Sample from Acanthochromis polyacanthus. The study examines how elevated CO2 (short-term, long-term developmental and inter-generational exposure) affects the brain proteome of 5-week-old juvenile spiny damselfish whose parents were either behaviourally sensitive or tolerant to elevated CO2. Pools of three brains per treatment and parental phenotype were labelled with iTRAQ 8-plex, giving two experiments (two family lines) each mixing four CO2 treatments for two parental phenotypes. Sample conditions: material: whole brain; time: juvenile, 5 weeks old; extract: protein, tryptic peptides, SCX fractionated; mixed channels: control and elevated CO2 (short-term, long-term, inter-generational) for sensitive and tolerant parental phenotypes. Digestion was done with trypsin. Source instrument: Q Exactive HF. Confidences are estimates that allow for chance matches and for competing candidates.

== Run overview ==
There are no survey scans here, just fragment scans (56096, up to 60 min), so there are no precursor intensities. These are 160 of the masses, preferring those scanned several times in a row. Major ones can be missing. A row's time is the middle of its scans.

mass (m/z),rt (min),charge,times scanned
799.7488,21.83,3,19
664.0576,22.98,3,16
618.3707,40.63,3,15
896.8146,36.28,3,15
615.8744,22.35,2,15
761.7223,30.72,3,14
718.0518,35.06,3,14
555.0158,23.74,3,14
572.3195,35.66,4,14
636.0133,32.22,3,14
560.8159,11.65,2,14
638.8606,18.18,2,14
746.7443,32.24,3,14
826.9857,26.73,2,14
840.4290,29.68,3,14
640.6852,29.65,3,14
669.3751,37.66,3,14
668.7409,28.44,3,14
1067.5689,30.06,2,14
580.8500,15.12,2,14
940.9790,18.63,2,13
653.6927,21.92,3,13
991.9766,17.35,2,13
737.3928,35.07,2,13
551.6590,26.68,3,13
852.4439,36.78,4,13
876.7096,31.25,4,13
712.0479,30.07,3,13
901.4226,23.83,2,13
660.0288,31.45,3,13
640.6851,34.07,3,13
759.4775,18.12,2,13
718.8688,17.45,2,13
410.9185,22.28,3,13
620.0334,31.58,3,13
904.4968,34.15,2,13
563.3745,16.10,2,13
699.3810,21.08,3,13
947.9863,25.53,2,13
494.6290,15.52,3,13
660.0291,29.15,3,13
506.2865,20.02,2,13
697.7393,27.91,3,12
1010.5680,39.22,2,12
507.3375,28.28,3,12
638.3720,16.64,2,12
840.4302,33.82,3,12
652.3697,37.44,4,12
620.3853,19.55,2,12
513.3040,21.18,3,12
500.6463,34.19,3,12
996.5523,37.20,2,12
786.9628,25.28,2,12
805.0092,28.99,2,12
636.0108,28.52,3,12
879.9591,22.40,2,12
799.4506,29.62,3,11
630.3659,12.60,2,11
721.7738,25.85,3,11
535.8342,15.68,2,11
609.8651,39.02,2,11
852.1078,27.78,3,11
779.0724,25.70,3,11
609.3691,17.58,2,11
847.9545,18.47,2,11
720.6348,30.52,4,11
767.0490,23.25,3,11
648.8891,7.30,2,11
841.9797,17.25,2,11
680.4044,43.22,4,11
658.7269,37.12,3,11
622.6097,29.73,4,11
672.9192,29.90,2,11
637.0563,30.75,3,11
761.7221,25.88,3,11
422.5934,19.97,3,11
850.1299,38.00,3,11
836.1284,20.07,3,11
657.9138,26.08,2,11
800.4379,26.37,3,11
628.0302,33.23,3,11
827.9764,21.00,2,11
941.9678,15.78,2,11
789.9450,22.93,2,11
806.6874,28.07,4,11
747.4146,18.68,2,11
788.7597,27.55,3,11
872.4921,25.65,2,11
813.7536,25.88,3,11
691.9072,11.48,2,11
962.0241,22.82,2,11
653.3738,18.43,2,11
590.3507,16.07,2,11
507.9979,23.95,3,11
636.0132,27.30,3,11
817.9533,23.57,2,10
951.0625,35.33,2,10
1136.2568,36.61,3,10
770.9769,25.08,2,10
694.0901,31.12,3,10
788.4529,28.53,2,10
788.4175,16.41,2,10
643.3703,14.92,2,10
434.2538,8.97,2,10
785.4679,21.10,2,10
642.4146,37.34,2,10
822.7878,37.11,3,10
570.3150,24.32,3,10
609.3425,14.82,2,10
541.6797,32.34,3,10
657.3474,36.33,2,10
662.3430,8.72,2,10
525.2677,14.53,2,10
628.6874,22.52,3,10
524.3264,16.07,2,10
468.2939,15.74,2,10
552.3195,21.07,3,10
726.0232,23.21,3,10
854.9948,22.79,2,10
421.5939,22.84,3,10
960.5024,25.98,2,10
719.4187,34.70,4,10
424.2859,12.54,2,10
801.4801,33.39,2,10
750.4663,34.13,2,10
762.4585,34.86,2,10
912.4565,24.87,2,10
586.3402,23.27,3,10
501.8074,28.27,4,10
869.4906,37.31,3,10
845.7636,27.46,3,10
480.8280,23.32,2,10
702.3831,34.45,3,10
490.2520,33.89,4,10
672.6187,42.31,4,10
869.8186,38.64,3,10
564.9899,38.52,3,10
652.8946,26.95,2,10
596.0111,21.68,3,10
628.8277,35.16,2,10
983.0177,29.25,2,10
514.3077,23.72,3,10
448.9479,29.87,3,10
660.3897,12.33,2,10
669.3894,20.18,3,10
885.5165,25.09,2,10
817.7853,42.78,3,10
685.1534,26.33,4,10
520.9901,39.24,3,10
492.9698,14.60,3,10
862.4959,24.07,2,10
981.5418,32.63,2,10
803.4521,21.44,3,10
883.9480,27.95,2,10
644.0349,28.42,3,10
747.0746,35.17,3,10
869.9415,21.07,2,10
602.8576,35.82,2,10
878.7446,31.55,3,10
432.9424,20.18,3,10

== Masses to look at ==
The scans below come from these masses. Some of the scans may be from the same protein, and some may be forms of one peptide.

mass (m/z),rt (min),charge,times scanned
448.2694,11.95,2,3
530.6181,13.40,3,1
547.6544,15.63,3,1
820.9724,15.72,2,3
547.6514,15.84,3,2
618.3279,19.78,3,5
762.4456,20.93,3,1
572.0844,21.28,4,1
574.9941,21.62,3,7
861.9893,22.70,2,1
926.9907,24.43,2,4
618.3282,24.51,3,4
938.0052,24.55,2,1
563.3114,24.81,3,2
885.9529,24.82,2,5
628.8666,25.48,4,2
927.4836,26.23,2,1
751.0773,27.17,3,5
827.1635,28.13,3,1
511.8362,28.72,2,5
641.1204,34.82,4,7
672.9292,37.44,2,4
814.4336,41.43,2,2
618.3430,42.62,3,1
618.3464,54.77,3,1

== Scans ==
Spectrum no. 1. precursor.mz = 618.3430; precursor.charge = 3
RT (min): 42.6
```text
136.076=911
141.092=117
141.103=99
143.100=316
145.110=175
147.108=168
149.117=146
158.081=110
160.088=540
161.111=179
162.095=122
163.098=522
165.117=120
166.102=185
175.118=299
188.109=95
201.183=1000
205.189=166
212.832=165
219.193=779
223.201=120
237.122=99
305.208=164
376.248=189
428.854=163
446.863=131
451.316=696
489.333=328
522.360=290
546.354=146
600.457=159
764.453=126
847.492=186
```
Possible identities:
* [iTRAQ8plex]-AIGAFTYDSTAK[iTRAQ8plex] | confident
Source protein: Ependymin-1-like (A0A3Q1EF02)
Peak annotations: 136.076 -> Imm-Y | 376.248 -> b1 | 451.316 -> y1 | 489.333 -> b2 | 546.354 -> b3 | 764.453 -> b5 | 847.492 -> b6-H2O

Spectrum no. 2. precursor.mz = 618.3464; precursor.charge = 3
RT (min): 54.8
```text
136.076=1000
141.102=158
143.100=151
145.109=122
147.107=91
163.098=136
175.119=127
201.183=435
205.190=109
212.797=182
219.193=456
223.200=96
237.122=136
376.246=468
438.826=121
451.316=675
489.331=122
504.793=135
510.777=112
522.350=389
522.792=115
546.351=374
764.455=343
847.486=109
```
Same precursor as scan 1, but 12 min later. The peaks in common include that scan's b1, b2, b3, b5 and y1.
Possible identities:
* [iTRAQ8plex]-AIGAFTYDSTAK[iTRAQ8plex] | confident
Source protein: Ependymin-1-like (A0A3Q1EF02)
Peak annotations: 136.076 -> Imm-Y | 376.246 -> b1 | 451.316 -> y1 | 489.331 -> b2 | 522.350 -> y2 | 546.351 -> b3 | 764.455 -> b5 | 847.486 -> b6-H2O

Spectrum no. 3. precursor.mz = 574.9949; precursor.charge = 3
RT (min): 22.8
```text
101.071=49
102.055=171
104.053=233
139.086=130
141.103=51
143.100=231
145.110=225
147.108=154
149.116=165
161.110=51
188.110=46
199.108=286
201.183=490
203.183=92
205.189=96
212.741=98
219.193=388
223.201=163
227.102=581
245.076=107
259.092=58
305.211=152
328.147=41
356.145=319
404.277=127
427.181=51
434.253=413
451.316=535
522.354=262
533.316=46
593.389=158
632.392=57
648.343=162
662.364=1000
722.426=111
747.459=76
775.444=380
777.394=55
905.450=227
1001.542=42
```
Possible identities:
* [iTRAQ8plex]-ELDIPEEAAK[iTRAQ8plex] | confident
Source protein: peptidyl-tRNA hydrolase (A0A3Q1GUZ7)
Peak annotations: 102.055 -> Imm-E | 305.211 -> whole tag | 356.145 -> int(PEE) | 427.181 -> int(PEEA) | 434.253 -> b1 | 451.316 -> y1 | 522.354 -> y2 | 593.389 -> y3 | 662.364 -> b3 | 722.426 -> y4 | 775.444 -> b4 | 1001.542 -> b6

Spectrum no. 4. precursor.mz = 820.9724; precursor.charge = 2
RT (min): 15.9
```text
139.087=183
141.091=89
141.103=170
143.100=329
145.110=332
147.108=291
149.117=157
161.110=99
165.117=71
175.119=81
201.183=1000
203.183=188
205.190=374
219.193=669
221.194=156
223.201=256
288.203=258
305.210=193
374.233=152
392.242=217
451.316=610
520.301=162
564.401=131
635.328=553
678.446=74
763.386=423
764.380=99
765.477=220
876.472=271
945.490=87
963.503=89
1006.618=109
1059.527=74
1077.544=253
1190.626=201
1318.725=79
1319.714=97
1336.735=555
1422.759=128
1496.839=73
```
Possible identities:
* [iTRAQ8plex]-SQDQISNIK[iTRAQ8plex] | confident
Source protein: LIM and SH3 domain protein 1 (A0A3Q1G7V0)
Peak annotations: 305.210 -> whole tag | 374.233 -> y4-H2O++ | 392.242 -> b1 | 451.316 -> y1 | 520.301 -> b2 | 564.401 -> y2 | 635.328 -> b3 | 678.446 -> y3 | 763.386 -> b4 | 765.477 -> y4 | 876.472 -> b5 | 945.490 -> b6-H2O | 963.503 -> b6 | 1006.618 -> y6 | 1059.527 -> b7-H2O | 1077.544 -> b7 | 1190.626 -> b8

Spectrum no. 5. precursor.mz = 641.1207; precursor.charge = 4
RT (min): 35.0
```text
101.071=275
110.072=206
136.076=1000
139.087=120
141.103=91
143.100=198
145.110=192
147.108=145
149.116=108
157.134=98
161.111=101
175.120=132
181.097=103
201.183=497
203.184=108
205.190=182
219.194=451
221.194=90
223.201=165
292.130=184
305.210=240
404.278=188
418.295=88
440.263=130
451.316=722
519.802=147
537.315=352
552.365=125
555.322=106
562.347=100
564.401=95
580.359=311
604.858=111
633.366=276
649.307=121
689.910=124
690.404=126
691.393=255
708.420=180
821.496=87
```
Possible identities:
* [iTRAQ8plex]-VAAQVGHAAVGLYQALQEK[iTRAQ8plex] | confident
Source protein: peptidyl-tRNA hydrolase (A0A3Q1GUZ7)
Peak annotations: 101.071 -> Imm-Q | 110.072 -> Imm-H | 136.076 -> Imm-Y | 292.130 -> int(YQ) | 305.210 -> whole tag | 404.278 -> b1 | 451.316 -> y1 | 519.802 -> b8++ | 555.322 -> b9++ | 562.347 -> y2-H2O | 580.359 -> y2 | 604.858 -> b10++ | 633.366 -> b11++ | 689.910 -> b12++ | 690.404 -> y3-H2O | 691.393 -> y3-NH3 | 708.420 -> y3 | 821.496 -> y4

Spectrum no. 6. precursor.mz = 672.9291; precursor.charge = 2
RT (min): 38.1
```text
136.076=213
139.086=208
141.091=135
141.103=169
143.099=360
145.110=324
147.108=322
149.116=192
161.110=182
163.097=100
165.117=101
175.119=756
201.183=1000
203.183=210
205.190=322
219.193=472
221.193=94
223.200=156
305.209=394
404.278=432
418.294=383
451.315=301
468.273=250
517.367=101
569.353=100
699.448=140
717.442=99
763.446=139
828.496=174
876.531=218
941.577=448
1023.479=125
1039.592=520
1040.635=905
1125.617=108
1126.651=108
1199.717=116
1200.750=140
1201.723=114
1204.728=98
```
Possible identities:
* [iTRAQ8plex]-VLEALQVLR | confident
Source protein: WD repeat-containing protein 26 (A0A3Q1GU90)
Peak annotations: 175.119 -> y1 | 305.209 -> whole tag | 404.278 -> b1 | 517.367 -> b2 | 699.448 -> y6 | 717.442 -> b4 | 828.496 -> y7 | 941.577 -> y8 | 1040.635 -> b7-NH3

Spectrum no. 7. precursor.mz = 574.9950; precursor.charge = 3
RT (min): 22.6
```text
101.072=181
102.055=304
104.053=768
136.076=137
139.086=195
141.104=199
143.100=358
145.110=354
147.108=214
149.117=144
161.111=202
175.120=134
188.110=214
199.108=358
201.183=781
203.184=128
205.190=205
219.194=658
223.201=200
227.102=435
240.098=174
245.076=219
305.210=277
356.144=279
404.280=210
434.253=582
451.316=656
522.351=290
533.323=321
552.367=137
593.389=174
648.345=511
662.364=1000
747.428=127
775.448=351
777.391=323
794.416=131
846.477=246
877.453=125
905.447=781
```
Same precursor as scan 3 and at about the same time. Recurring here: scan 3's b1, b3, b4, y1, y2 and y3.
Possible identities:
* [iTRAQ8plex]-ELDIPEEAAK[iTRAQ8plex] | confident
Source protein: peptidyl-tRNA hydrolase (A0A3Q1GUZ7)
Peak annotations: 102.055 -> Imm-E | 305.210 -> whole tag | 356.144 -> int(PEE) | 434.253 -> b1 | 451.316 -> y1 | 522.351 -> y2 | 593.389 -> y3 | 662.364 -> b3 | 775.448 -> b4

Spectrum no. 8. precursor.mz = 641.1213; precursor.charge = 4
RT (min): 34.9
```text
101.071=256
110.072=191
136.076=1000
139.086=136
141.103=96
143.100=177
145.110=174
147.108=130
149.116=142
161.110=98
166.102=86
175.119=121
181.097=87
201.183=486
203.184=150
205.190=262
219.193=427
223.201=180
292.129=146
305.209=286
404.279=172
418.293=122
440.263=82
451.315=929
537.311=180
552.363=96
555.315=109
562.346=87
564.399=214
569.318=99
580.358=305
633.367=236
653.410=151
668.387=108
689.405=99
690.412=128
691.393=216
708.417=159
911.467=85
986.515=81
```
The same precursor as scan 5 and at about the same time. The peaks in common include scan 5's b1, b9++, b11++, y1, y2 and y3.
Possible identities:
* [iTRAQ8plex]-VAAQVGHAAVGLYQALQEK[iTRAQ8plex] | fairly confident
Source protein: peptidyl-tRNA hydrolase (A0A3Q1GUZ7)
Peak annotations: 101.071 -> Imm-Q | 110.072 -> Imm-H | 136.076 -> Imm-Y | 292.129 -> int(YQ) | 305.209 -> whole tag | 404.279 -> b1 | 451.315 -> y1 | 555.315 -> b9++ | 562.346 -> y2-H2O | 580.358 -> y2 | 633.367 -> b11++ | 668.387 -> y9-H2O++ | 690.412 -> y3-H2O | 691.393 -> y3-NH3 | 708.417 -> y3

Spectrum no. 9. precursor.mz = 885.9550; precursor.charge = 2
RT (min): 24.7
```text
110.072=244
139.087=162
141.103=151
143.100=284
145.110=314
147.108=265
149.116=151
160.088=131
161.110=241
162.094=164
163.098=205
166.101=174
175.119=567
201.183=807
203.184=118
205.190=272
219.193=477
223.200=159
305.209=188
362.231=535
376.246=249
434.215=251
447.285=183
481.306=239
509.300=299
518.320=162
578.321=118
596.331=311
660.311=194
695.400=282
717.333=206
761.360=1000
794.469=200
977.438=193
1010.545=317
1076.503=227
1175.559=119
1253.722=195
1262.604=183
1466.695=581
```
Possible identities:
* [iTRAQ8plex]-GFSVVTDTPEMQR | confident
Source protein: LIM and SH3 domain protein 1 (A0A3Q1G7V0)
Peak annotations: 175.119 -> y1 | 305.209 -> whole tag | 362.231 -> b1 | 434.215 -> y3 | 481.306 -> a2 | 509.300 -> b2 | 578.321 -> b3-H2O | 596.331 -> b3 | 660.311 -> y5 | 695.400 -> b4 | 761.360 -> y6 | 794.469 -> b5 | 977.438 -> y8 | 1010.545 -> b7 | 1076.503 -> y9 | 1175.559 -> y10 | 1262.604 -> y11

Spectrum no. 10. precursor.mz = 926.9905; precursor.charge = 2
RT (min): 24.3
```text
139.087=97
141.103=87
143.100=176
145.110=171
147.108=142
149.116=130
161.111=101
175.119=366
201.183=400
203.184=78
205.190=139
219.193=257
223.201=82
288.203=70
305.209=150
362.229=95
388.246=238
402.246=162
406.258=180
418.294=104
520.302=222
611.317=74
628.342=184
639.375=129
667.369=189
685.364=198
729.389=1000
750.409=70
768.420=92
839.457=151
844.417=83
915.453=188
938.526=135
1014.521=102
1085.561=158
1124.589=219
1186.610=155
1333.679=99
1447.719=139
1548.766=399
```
Possible identities:
* [iTRAQ8plex]-TNFTAVADTPENLR | confident
Source protein: LIM and SH3 domain protein 1 (A0A3Q1G7V0)
Peak annotations: 175.119 -> y1 | 288.203 -> y2 | 402.246 -> y3 | 406.258 -> b1 | 520.302 -> b2 | 611.317 -> y5-NH3 | 628.342 -> y5 | 639.375 -> a3 | 667.369 -> b3 | 729.389 -> y6 | 750.409 -> b4-H2O | 768.420 -> b4 | 839.457 -> b5 | 844.417 -> y7 | 915.453 -> y8 | 938.526 -> b6 | 1014.521 -> y9 | 1085.561 -> y10 | 1124.589 -> b8 | 1186.610 -> y11 | 1333.679 -> y12 | 1447.719 -> y13

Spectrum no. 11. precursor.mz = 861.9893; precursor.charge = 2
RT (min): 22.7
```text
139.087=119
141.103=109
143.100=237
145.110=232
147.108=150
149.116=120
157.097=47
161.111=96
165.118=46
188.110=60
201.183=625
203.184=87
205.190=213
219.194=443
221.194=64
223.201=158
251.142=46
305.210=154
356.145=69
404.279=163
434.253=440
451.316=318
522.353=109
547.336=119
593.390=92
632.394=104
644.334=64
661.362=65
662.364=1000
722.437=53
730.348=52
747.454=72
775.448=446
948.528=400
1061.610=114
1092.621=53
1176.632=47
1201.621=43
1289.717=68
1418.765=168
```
The same neutral mass as scan 7, in a different charge state and at about the same time. Shared peaks include scan 7's b1, b3, b4, y1, y2 and y3.
Possible identities:
* [iTRAQ8plex]-ELDIPEEAAK[iTRAQ8plex] | confident
Source protein: peptidyl-tRNA hydrolase (A0A3Q1GUZ7)
Peak annotations: 305.210 -> whole tag | 356.145 -> int(PEE) | 434.253 -> b1 | 451.316 -> y1 | 522.353 -> y2 | 547.336 -> b2 | 593.390 -> y3 | 662.364 -> b3 | 722.437 -> y4 | 747.454 -> a4 | 775.448 -> b4 | 948.528 -> y6 | 1061.610 -> y7 | 1176.632 -> y8 | 1201.621 -> b8 | 1289.717 -> y9

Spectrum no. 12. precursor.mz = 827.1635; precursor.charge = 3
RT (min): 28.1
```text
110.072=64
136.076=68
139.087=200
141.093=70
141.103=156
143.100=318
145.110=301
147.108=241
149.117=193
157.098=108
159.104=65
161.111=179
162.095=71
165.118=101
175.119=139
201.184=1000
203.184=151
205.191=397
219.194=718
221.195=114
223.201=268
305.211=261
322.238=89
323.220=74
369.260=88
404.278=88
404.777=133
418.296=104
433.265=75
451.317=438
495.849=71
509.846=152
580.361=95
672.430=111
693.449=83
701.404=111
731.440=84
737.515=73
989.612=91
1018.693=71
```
Possible identities:
* [iTRAQ8plex]-K[iTRAQ8plex]APIPLDWQQLEK[iTRAQ8plex] via the M+1 peak | leaning
* [iTRAQ8plex]-K[iTRAQ8plex]APIPLDWQQ[Deamidated]LEK[iTRAQ8plex] | doubtful
* [iTRAQ8plex]-K[iTRAQ8plex]APIPLDWQ[Deamidated]QLEK[iTRAQ8plex] | doubtful
Either deamidation, or the instrument picked a heavier isotope.
Source protein: SUMO-activating enzyme subunit 2 (A0A3Q1GBE1)
Peak annotations for the first candidate: 305.211 -> whole tag | 369.260 -> b1++ | 404.777 -> b2++ | 451.317 -> y1 | 509.846 -> b4++ | 580.361 -> y2 | 672.430 -> b7++ | 693.449 -> y3 | 737.515 -> b1 | 1018.693 -> b4

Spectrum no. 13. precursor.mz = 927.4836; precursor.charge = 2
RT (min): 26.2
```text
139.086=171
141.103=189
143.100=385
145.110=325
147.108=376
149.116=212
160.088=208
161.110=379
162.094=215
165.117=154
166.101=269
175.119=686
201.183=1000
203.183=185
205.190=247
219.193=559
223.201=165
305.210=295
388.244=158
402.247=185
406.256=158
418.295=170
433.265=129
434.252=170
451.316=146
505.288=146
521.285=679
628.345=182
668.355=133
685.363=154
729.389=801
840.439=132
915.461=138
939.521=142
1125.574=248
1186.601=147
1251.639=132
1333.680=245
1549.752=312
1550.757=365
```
Relative to scan 10, the neutral mass is about 0.99 Da heavier. Recurring here: that scan's b1, y1, y3, y5, y6, y8, y11 and y12. Moved by the same mass: that scan's b2 to 521.285, b3 to 668.355, b5 to 840.439, b6 to 939.521, b8 to 1125.574.
Possible identities:
* [iTRAQ8plex]-TN[Deamidated]FTAVADTPENLR | confident
Source protein: LIM and SH3 domain protein 1 (A0A3Q1G7V0)
Peak annotations: 175.119 -> y1 | 305.210 -> whole tag | 402.247 -> y3 | 406.256 -> b1 | 521.285 -> b2 | 628.345 -> y5 | 668.355 -> b3 | 729.389 -> y6 | 840.439 -> b5 | 915.461 -> y8 | 939.521 -> b6 | 1125.574 -> b8 | 1186.601 -> y11 | 1333.680 -> y12 | 1549.752 -> b12-NH3 | 1550.757 -> b12-NH3 isotope

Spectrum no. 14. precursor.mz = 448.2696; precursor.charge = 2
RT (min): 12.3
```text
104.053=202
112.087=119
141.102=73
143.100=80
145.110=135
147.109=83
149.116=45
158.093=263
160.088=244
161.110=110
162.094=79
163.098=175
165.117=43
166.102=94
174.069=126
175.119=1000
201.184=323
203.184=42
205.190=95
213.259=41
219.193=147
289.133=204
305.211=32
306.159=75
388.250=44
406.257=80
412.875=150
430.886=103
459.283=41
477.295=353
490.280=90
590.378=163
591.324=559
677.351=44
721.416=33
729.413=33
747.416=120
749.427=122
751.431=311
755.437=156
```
Possible identities: unassigned

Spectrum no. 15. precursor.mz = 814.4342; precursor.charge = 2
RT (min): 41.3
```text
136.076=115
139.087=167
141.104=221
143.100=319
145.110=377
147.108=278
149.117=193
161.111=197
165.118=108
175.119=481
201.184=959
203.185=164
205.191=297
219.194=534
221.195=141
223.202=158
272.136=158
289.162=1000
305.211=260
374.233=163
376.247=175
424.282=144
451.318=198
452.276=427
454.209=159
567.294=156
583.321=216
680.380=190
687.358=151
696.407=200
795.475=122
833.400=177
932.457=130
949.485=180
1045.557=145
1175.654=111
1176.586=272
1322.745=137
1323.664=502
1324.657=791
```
Possible identities:
* [iTRAQ8plex]-FMLVMNALDNR | confident
Source protein: SUMO-activating enzyme subunit 2 (A0A3Q1GBE1)
Peak annotations: 175.119 -> y1 | 272.136 -> y2-NH3 | 289.162 -> y2 | 305.211 -> whole tag | 424.282 -> a1 | 452.276 -> b1 | 583.321 -> b2 | 696.407 -> b3 | 795.475 -> b4 | 833.400 -> y7 | 932.457 -> y8 | 1045.557 -> y9 | 1176.586 -> y10

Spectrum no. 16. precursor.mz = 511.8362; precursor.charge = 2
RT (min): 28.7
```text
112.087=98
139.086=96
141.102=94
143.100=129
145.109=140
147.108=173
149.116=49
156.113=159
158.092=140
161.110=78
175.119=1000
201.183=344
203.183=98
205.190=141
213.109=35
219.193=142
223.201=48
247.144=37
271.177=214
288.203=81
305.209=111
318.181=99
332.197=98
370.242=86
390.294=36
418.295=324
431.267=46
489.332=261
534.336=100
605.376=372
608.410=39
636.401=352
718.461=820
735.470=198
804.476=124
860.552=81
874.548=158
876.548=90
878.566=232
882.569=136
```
Possible identities: unknown

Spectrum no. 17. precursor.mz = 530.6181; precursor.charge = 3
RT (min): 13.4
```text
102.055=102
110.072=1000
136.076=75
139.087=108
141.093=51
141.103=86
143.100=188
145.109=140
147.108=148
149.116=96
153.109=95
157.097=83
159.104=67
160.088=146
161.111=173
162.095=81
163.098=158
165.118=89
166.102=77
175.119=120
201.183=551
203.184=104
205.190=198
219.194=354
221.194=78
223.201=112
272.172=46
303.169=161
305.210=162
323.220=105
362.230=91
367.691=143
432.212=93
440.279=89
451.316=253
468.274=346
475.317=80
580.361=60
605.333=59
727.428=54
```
Possible identities:
* [iTRAQ8plex]-YHEEFEK[iTRAQ8plex] | confident
Source protein: LIM and SH3 domain protein 1 (A0A3Q1G7V0)
Peak annotations: 102.055 -> Imm-E | 110.072 -> Imm-H | 136.076 -> Imm-Y | 303.169 -> b2++ | 305.210 -> whole tag | 367.691 -> b3++ | 432.212 -> b4++ | 440.279 -> a1 | 451.316 -> y1 | 468.274 -> b1 | 580.361 -> y2 | 605.333 -> b2 | 727.428 -> y3

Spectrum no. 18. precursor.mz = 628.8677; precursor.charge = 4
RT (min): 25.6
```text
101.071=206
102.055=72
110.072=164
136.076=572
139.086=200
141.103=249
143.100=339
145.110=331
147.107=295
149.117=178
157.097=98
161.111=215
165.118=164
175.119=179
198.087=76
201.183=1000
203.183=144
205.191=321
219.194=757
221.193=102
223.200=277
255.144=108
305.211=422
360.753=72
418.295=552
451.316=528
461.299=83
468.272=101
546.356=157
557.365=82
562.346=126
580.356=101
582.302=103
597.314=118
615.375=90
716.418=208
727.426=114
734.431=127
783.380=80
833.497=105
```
Possible identities:
* [iTRAQ8plex]-IQSTVLYK[iTRAQ8plex]EDFEK[iTRAQ8plex] | confident
Source protein: LIM and SH3 domain protein 1 (A0A3Q1G7V0)
Peak annotations: 101.071 -> Imm-Q | 102.055 -> Imm-E | 136.076 -> Imm-Y | 305.211 -> whole tag | 418.295 -> b1 | 451.316 -> y1 | 546.356 -> b2 | 562.346 -> y2-H2O | 580.356 -> y2 | 615.375 -> b3-H2O | 716.418 -> b4-H2O | 727.426 -> y3 | 734.431 -> b4 | 833.497 -> b5

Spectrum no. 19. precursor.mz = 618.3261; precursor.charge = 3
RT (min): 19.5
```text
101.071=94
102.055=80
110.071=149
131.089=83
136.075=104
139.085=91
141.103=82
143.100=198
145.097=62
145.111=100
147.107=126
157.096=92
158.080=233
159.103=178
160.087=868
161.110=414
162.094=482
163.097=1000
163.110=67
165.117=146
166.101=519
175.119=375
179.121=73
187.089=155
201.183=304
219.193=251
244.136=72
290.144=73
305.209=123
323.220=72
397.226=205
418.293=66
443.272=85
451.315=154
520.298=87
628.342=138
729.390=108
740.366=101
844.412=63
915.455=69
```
The same neutral mass as scan 10, in a different charge state, but 5 min earlier. The peaks in common include scan 10's b2, y1, y5, y6, y7 and y8.
Possible identities:
* [iTRAQ8plex]-TNFTAVADTPENLR | fairly confident
Source protein: LIM and SH3 domain protein 1 (A0A3Q1G7V0)
Peak annotations: 102.055 -> Imm-E | 175.119 -> y1 | 520.298 -> b2 | 628.342 -> y5 | 729.390 -> y6 | 844.412 -> y7 | 915.455 -> y8

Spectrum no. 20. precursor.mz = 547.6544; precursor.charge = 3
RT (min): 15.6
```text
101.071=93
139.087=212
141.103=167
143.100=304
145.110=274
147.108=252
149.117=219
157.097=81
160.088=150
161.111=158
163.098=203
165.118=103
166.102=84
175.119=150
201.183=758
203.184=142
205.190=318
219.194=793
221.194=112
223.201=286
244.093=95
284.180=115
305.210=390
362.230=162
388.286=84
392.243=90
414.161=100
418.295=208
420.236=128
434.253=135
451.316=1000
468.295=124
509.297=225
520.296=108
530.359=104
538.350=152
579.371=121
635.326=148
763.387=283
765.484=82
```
Same neutral mass as scan 4, at another charge and at about the same time. Recurring here: scan 4's b1, b2, b3, b4 and y1.
Possible identities:
* [iTRAQ8plex]-SQDQISNIK[iTRAQ8plex] | confident
Source protein: LIM and SH3 domain protein 1 (A0A3Q1G7V0)
Peak annotations: 101.071 -> Imm-Q | 305.210 -> whole tag | 392.243 -> b1 | 451.316 -> y1 | 520.296 -> b2 | 635.326 -> b3 | 763.387 -> b4

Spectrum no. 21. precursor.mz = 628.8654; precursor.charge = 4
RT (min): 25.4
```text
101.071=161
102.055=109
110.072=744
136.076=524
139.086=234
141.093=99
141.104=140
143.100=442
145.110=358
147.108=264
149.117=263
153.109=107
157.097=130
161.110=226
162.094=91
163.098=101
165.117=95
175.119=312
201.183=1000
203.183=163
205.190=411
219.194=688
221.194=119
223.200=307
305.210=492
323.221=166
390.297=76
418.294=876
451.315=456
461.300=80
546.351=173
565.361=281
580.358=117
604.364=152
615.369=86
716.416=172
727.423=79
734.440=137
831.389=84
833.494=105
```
The same precursor as scan 18 and at about the same time. The peaks in common include scan 18's b1, b2, b5, y1, y2 and y3.
Possible identities:
* [iTRAQ8plex]-IQSTVLYK[iTRAQ8plex]EDFEK[iTRAQ8plex] | confident
Source protein: LIM and SH3 domain protein 1 (A0A3Q1G7V0)
Peak annotations: 101.071 -> Imm-Q | 102.055 -> Imm-E | 136.076 -> Imm-Y | 305.210 -> whole tag | 390.297 -> a1 | 418.294 -> b1 | 451.315 -> y1 | 546.351 -> b2 | 580.358 -> y2 | 615.369 -> b3-H2O | 716.416 -> b4-H2O | 727.423 -> y3 | 833.494 -> b5

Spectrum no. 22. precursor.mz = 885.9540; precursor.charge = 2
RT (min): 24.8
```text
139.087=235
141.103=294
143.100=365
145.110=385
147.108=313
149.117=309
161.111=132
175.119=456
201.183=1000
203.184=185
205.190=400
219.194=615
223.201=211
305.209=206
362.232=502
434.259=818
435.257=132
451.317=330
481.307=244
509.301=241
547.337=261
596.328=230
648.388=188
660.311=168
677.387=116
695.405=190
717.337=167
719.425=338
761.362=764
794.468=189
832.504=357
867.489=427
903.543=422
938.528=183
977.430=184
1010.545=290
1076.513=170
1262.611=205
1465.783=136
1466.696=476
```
Same precursor as scan 9 and at about the same time. Recurring here: scan 9's b5, b7, y1, y5, y6, y8, y9 and y11.
Possible identities:
* [iTRAQ8plex]-GFSVVTDTPEMQR | confident
Source protein: LIM and SH3 domain protein 1 (A0A3Q1G7V0)
Peak annotations: 175.119 -> y1 | 362.232 -> b1 | 481.307 -> a2 | 509.301 -> b2 | 596.328 -> b3 | 660.311 -> y5 | 677.387 -> b4-H2O | 695.405 -> b4 | 761.362 -> y6 | 794.468 -> b5 | 977.430 -> y8 | 1010.545 -> b7 | 1076.513 -> y9 | 1262.611 -> y11
Looks chimeric with: [iTRAQ8plex]-EITALAPSTMK[iTRAQ8plex] [z=2] - 451.317 -> y1 | 547.337 -> b2 | 648.388 -> b3 | 719.425 -> b4 | 832.504 -> b5 | 867.489 -> y5 | 903.543 -> b6 | 938.528 -> y6

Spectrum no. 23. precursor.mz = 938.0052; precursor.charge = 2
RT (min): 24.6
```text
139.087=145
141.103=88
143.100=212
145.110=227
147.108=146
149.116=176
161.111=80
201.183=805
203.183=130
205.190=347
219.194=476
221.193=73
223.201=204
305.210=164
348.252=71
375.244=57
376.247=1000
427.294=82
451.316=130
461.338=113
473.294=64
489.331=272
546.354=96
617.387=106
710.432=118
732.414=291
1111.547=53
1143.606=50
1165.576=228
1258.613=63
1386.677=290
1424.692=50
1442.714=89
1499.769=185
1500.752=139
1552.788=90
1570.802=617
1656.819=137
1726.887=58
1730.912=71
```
Compared with scan 2, the neutral mass is about 21.98 Da heavier. Recurring here: that scan's b1, b2, b3 and y1.
Possible identities:
* [iTRAQ8plex]-AIGAFTYDSTAK[iTRAQ8plex], carrying a sodium ion in place of a proton (+21.982 Da) at an undetermined site | fairly confident
Source protein: Ependymin-1-like (A0A3Q1EF02)
Peak annotations: 305.210 -> whole tag | 348.252 -> a1 | 376.247 -> b1 | 451.316 -> y1 | 461.338 -> a2 | 489.331 -> b2 | 546.354 -> b3 | 617.387 -> b4 | 710.432 -> y4 | 1111.547 -> y7 | 1165.576 -> b8 | 1258.613 -> y8 | 1386.677 -> y10 | 1424.692 -> b11 | 1499.769 -> y11

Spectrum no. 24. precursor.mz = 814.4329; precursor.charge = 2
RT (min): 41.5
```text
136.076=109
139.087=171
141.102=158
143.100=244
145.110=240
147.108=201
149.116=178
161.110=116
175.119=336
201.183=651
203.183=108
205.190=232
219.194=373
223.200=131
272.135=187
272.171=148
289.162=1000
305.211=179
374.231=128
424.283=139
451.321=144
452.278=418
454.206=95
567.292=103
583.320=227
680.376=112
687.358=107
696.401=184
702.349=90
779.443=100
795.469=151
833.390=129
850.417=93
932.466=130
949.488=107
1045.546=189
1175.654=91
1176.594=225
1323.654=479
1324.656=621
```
Same precursor as scan 15 and at about the same time. The peaks in common include scan 15's b3, b4, y1, y2, y7, y8, y9 and y10.
Possible identities:
* [iTRAQ8plex]-FMLVMNALDNR | confident
Source protein: SUMO-activating enzyme subunit 2 (A0A3Q1GBE1)
Peak annotations: 175.119 -> y1 | 272.135 -> y2-NH3 | 289.162 -> y2 | 305.211 -> whole tag | 424.283 -> a1 | 452.278 -> b1 | 583.320 -> b2 | 696.401 -> b3 | 702.349 -> y6 | 795.469 -> b4 | 833.390 -> y7 | 932.466 -> y8 | 1045.546 -> y9 | 1176.594 -> y10

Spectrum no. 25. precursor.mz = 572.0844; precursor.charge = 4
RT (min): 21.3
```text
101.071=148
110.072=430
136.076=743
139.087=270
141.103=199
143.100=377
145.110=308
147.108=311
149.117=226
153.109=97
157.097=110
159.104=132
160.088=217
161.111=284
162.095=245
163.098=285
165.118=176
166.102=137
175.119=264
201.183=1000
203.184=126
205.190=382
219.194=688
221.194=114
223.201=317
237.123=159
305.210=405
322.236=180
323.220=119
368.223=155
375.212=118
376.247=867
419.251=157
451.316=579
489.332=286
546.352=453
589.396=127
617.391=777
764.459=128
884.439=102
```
Compared with scan 2, this peptide measures about 432.29 Da heavier. Shared peaks include that scan's b1, b2, b3, b5 and y1.
Possible identities:
* [iTRAQ8plex]-AIGAFTYDSTAK[iTRAQ8plex]K[iTRAQ8plex] | confident
Source protein: Ependymin-1-like (A0A3Q1EF02)
Peak annotations: 136.076 -> Imm-Y | 305.210 -> whole tag | 376.247 -> b1 | 451.316 -> y1 | 489.332 -> b2 | 546.352 -> b3 | 589.396 -> a4 | 617.391 -> b4 | 764.459 -> b5

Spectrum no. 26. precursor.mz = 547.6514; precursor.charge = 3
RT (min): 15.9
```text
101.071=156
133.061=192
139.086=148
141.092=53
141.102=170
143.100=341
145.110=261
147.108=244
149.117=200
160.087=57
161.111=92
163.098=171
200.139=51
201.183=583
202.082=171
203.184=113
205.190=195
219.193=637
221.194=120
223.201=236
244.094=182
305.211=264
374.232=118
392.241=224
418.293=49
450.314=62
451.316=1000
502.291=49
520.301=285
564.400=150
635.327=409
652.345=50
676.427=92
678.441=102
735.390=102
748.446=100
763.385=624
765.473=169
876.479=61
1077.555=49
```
The same neutral mass as scan 4, in a different charge state and at about the same time. Recurring here: that scan's b1, b2, b3, b4, y1, y2, y3 and y4.
Possible identities:
* [iTRAQ8plex]-SQDQISNIK[iTRAQ8plex] | confident
Source protein: LIM and SH3 domain protein 1 (A0A3Q1G7V0)
Peak annotations: 101.071 -> Imm-Q | 202.082 -> int(SN) | 244.094 -> int(QD) | 305.211 -> whole tag | 374.232 -> y4-H2O++ | 392.241 -> b1 | 451.316 -> y1 | 502.291 -> b2-H2O | 520.301 -> b2 | 564.400 -> y2 | 635.327 -> b3 | 678.441 -> y3 | 735.390 -> a4 | 748.446 -> y4-NH3 | 763.385 -> b4 | 765.473 -> y4

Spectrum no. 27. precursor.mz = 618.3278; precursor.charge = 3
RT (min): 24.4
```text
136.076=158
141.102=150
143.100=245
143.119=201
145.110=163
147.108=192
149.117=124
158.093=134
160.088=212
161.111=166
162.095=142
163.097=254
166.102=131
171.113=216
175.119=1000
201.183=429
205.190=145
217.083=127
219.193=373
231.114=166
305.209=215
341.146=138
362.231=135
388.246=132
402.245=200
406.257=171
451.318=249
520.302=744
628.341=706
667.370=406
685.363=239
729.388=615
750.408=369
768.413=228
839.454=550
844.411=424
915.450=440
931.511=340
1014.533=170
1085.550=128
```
Same neutral mass as scan 10, in a different charge state and at about the same time. Recurring here: scan 10's y1, y3, y5, y6, y7, y8, y9 and y10.
Possible identities:
* [iTRAQ8plex]-TNFTAVADTPENLR | confident
Source protein: LIM and SH3 domain protein 1 (A0A3Q1G7V0)
Peak annotations: 143.119 -> int(AV-CO) | 158.093 -> y1-NH3 | 171.113 -> int(AV) | 175.119 -> y1 | 217.083 -> int(DT) | 341.146 -> int(PEN) | 402.245 -> y3 | 406.257 -> b1 | 520.302 -> b2 | 628.341 -> y5 | 667.370 -> b3 | 729.388 -> y6 | 750.408 -> b4-H2O | 768.413 -> b4 | 839.454 -> b5 | 844.411 -> y7 | 915.450 -> y8 | 1014.533 -> y9 | 1085.550 -> y10

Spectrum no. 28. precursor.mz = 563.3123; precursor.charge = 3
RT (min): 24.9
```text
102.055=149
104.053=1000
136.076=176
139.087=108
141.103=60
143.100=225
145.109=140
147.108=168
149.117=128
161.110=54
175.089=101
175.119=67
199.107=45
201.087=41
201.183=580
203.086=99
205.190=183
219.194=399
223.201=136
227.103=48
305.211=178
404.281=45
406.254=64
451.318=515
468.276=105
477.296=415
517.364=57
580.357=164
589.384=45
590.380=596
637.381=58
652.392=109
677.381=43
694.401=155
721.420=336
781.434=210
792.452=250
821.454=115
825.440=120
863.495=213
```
Possible identities: unidentified

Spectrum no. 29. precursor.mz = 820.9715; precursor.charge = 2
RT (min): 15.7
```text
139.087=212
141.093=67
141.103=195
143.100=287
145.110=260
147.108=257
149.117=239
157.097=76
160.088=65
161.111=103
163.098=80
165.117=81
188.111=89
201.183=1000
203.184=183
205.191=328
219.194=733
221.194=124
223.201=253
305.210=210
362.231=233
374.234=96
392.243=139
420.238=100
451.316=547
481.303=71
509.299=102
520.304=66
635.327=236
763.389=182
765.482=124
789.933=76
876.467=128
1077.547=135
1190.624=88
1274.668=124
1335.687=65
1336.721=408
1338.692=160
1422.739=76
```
Same precursor as scan 4 and at about the same time. The peaks in common include that scan's b2, b3, b4, b5, b7, b8, y1 and y4.
Possible identities:
* [iTRAQ8plex]-SQDQISNIK[iTRAQ8plex] | confident
Source protein: LIM and SH3 domain protein 1 (A0A3Q1G7V0)
Peak annotations: 305.210 -> whole tag | 374.234 -> y4-H2O++ | 392.243 -> b1 | 451.316 -> y1 | 520.304 -> b2 | 635.327 -> b3 | 763.389 -> b4 | 765.482 -> y4 | 876.467 -> b5 | 1077.547 -> b7 | 1190.624 -> b8

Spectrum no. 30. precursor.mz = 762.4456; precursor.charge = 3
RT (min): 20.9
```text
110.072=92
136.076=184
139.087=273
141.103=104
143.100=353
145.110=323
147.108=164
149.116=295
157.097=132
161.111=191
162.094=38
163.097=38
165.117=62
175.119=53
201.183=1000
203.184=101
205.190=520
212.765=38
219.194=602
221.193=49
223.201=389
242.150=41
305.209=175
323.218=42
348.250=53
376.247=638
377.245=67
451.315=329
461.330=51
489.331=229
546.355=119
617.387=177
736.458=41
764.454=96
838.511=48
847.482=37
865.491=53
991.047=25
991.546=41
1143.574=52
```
The same neutral mass as scan 25, at another charge and at about the same time. Recurring here: that scan's b1, b2, b3, b4, b5 and y1.
Possible identities:
* [iTRAQ8plex]-AIGAFTYDSTAK[iTRAQ8plex]K[iTRAQ8plex] | confident
Source protein: Ependymin-1-like (A0A3Q1EF02)
Peak annotations: 136.076 -> Imm-Y | 242.150 -> int(IGA) | 305.209 -> whole tag | 348.250 -> a1 | 376.247 -> b1 | 451.315 -> y1 | 461.330 -> a2 | 489.331 -> b2 | 546.355 -> b3 | 617.387 -> b4 | 736.458 -> a5 | 764.454 -> b5

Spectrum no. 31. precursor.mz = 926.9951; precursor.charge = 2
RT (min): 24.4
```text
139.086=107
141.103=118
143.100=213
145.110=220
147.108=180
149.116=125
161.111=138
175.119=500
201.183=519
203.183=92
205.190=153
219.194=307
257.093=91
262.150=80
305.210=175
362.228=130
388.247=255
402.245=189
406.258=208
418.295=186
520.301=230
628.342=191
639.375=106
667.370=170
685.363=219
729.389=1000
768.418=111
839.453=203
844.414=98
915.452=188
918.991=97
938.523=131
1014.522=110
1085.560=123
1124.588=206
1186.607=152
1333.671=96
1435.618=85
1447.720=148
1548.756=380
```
The same precursor as scan 10 and at about the same time. Recurring here: scan 10's y6, y7, y8, y9, y10, y11, y12 and y13.
Possible identities:
* [iTRAQ8plex]-TNFTAVADTPENLR | fairly confident
Source protein: LIM and SH3 domain protein 1 (A0A3Q1G7V0)
Peak annotations: 175.119 -> y1 | 305.210 -> whole tag | 402.245 -> y3 | 406.258 -> b1 | 520.301 -> b2 | 628.342 -> y5 | 639.375 -> a3 | 667.370 -> b3 | 729.389 -> y6 | 768.418 -> b4 | 839.453 -> b5 | 844.414 -> y7 | 915.452 -> y8 | 938.523 -> b6 | 1014.522 -> y9 | 1085.560 -> y10 | 1124.588 -> b8 | 1186.607 -> y11 | 1333.671 -> y12 | 1447.720 -> y13 | 1548.756 -> b12-NH3

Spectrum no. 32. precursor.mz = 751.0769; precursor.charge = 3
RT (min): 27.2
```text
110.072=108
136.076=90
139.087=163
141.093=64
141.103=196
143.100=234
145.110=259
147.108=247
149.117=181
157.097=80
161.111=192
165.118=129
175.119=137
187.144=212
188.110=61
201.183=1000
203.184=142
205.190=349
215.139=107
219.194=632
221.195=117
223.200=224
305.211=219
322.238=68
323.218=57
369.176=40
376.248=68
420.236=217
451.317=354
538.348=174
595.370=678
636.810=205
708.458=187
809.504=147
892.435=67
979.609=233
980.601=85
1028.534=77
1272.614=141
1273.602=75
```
Possible identities:
* [iTRAQ8plex]-DREGFFTNGLTLGSK[iTRAQ8plex] via the M+1 peak | fairly confident
Source protein: a variant or close relative of Profilin (A0A3Q1GJA8)
Peak annotations: 305.211 -> whole tag | 420.236 -> b1 | 451.317 -> y1 | 538.348 -> y2 | 595.370 -> y3 | 708.458 -> y4 | 809.504 -> y5 | 892.435 -> b5-NH3 | 979.609 -> y7

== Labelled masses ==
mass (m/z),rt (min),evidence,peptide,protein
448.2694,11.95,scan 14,unknown,-
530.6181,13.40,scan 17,[iTRAQ8plex]-YHEEFEK[iTRAQ8plex],LIM and SH3 domain protein 1 (A0A3Q1G7V0)
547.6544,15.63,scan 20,[iTRAQ8plex]-SQDQISNIK[iTRAQ8plex],LIM and SH3 domain protein 1 (A0A3Q1G7V0)
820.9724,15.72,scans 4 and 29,[iTRAQ8plex]-SQDQISNIK[iTRAQ8plex],LIM and SH3 domain protein 1 (A0A3Q1G7V0)
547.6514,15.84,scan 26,[iTRAQ8plex]-SQDQISNIK[iTRAQ8plex],LIM and SH3 domain protein 1 (A0A3Q1G7V0)
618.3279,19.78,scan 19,[iTRAQ8plex]-TNFTAVADTPENLR,LIM and SH3 domain protein 1 (A0A3Q1G7V0)
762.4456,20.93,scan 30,[iTRAQ8plex]-AIGAFTYDSTAK[iTRAQ8plex]K[iTRAQ8plex],Ependymin-1-like (A0A3Q1EF02)
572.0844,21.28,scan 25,[iTRAQ8plex]-AIGAFTYDSTAK[iTRAQ8plex]K[iTRAQ8plex],Ependymin-1-like (A0A3Q1EF02)
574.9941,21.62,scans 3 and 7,[iTRAQ8plex]-ELDIPEEAAK[iTRAQ8plex],peptidyl-tRNA hydrolase (A0A3Q1GUZ7)
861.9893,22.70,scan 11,[iTRAQ8plex]-ELDIPEEAAK[iTRAQ8plex],peptidyl-tRNA hydrolase (A0A3Q1GUZ7)
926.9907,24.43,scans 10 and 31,[iTRAQ8plex]-TNFTAVADTPENLR,LIM and SH3 domain protein 1 (A0A3Q1G7V0)
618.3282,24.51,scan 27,[iTRAQ8plex]-TNFTAVADTPENLR,LIM and SH3 domain protein 1 (A0A3Q1G7V0)
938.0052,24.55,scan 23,[iTRAQ8plex]-AIGAFTYDSTAK[iTRAQ8plex] with a sodium ion in place of a proton (+21.982 Da); the site is not settled,Ependymin-1-like (A0A3Q1EF02)
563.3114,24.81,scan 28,unknown,-
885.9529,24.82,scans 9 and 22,[iTRAQ8plex]-GFSVVTDTPEMQR,LIM and SH3 domain protein 1 (A0A3Q1G7V0)
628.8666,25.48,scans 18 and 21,[iTRAQ8plex]-IQSTVLYK[iTRAQ8plex]EDFEK[iTRAQ8plex],LIM and SH3 domain protein 1 (A0A3Q1G7V0)
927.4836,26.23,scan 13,[iTRAQ8plex]-TN[Deamidated]FTAVADTPENLR,LIM and SH3 domain protein 1 (A0A3Q1G7V0)
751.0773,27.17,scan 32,[iTRAQ8plex]-DREGFFTNGLTLGSK[iTRAQ8plex] via the M+1 peak,a variant or close relative of Profilin (A0A3Q1GJA8)
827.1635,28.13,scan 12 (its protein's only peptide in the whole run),[iTRAQ8plex]-K[iTRAQ8plex]APIPLDWQQLEK[iTRAQ8plex] via the M+1 peak (uncertain),SUMO-activating enzyme subunit 2 (A0A3Q1GBE1) (rests on one peptide)
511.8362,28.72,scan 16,unknown,-
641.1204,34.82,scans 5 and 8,[iTRAQ8plex]-VAAQVGHAAVGLYQALQEK[iTRAQ8plex],peptidyl-tRNA hydrolase (A0A3Q1GUZ7)
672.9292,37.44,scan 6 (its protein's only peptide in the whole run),[iTRAQ8plex]-VLEALQVLR,WD repeat-containing protein 26 (A0A3Q1GU90) (rests on one peptide)
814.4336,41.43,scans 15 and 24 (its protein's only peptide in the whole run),[iTRAQ8plex]-FMLVMNALDNR,SUMO-activating enzyme subunit 2 (A0A3Q1GBE1) (rests on one peptide)
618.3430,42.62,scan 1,[iTRAQ8plex]-AIGAFTYDSTAK[iTRAQ8plex],Ependymin-1-like (A0A3Q1EF02)
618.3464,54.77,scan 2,[iTRAQ8plex]-AIGAFTYDSTAK[iTRAQ8plex],Ependymin-1-like (A0A3Q1EF02)

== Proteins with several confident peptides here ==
- Scans 1, 2, 23, 25 and 30: 2 peptides of Ependymin-1-like (A0A3Q1EF02). These scans cover residues 46-58 of its 214 residues.
- Scans 3, 5, 7, 8 and 11: 2 peptides of peptidyl-tRNA hydrolase (A0A3Q1GUZ7). These scans cover residues 26-35 and 86-104 of its 184 residues.
- Scans 4, 9, 10, 13, 17, 18, 19, 20, 21, 22, 26, 27, 29 and 31: 5 peptides of LIM and SH3 domain protein 1 (A0A3Q1G7V0). These scans cover residues 60-73, 80-92, 97-109 and 113-128 of its 236 residues.
- Scans 12, 15 and 24: 2 peptides of SUMO-activating enzyme subunit 2 (A0A3Q1GBE1). These scans cover residues 110-120 and 278-290 of its 645 residues.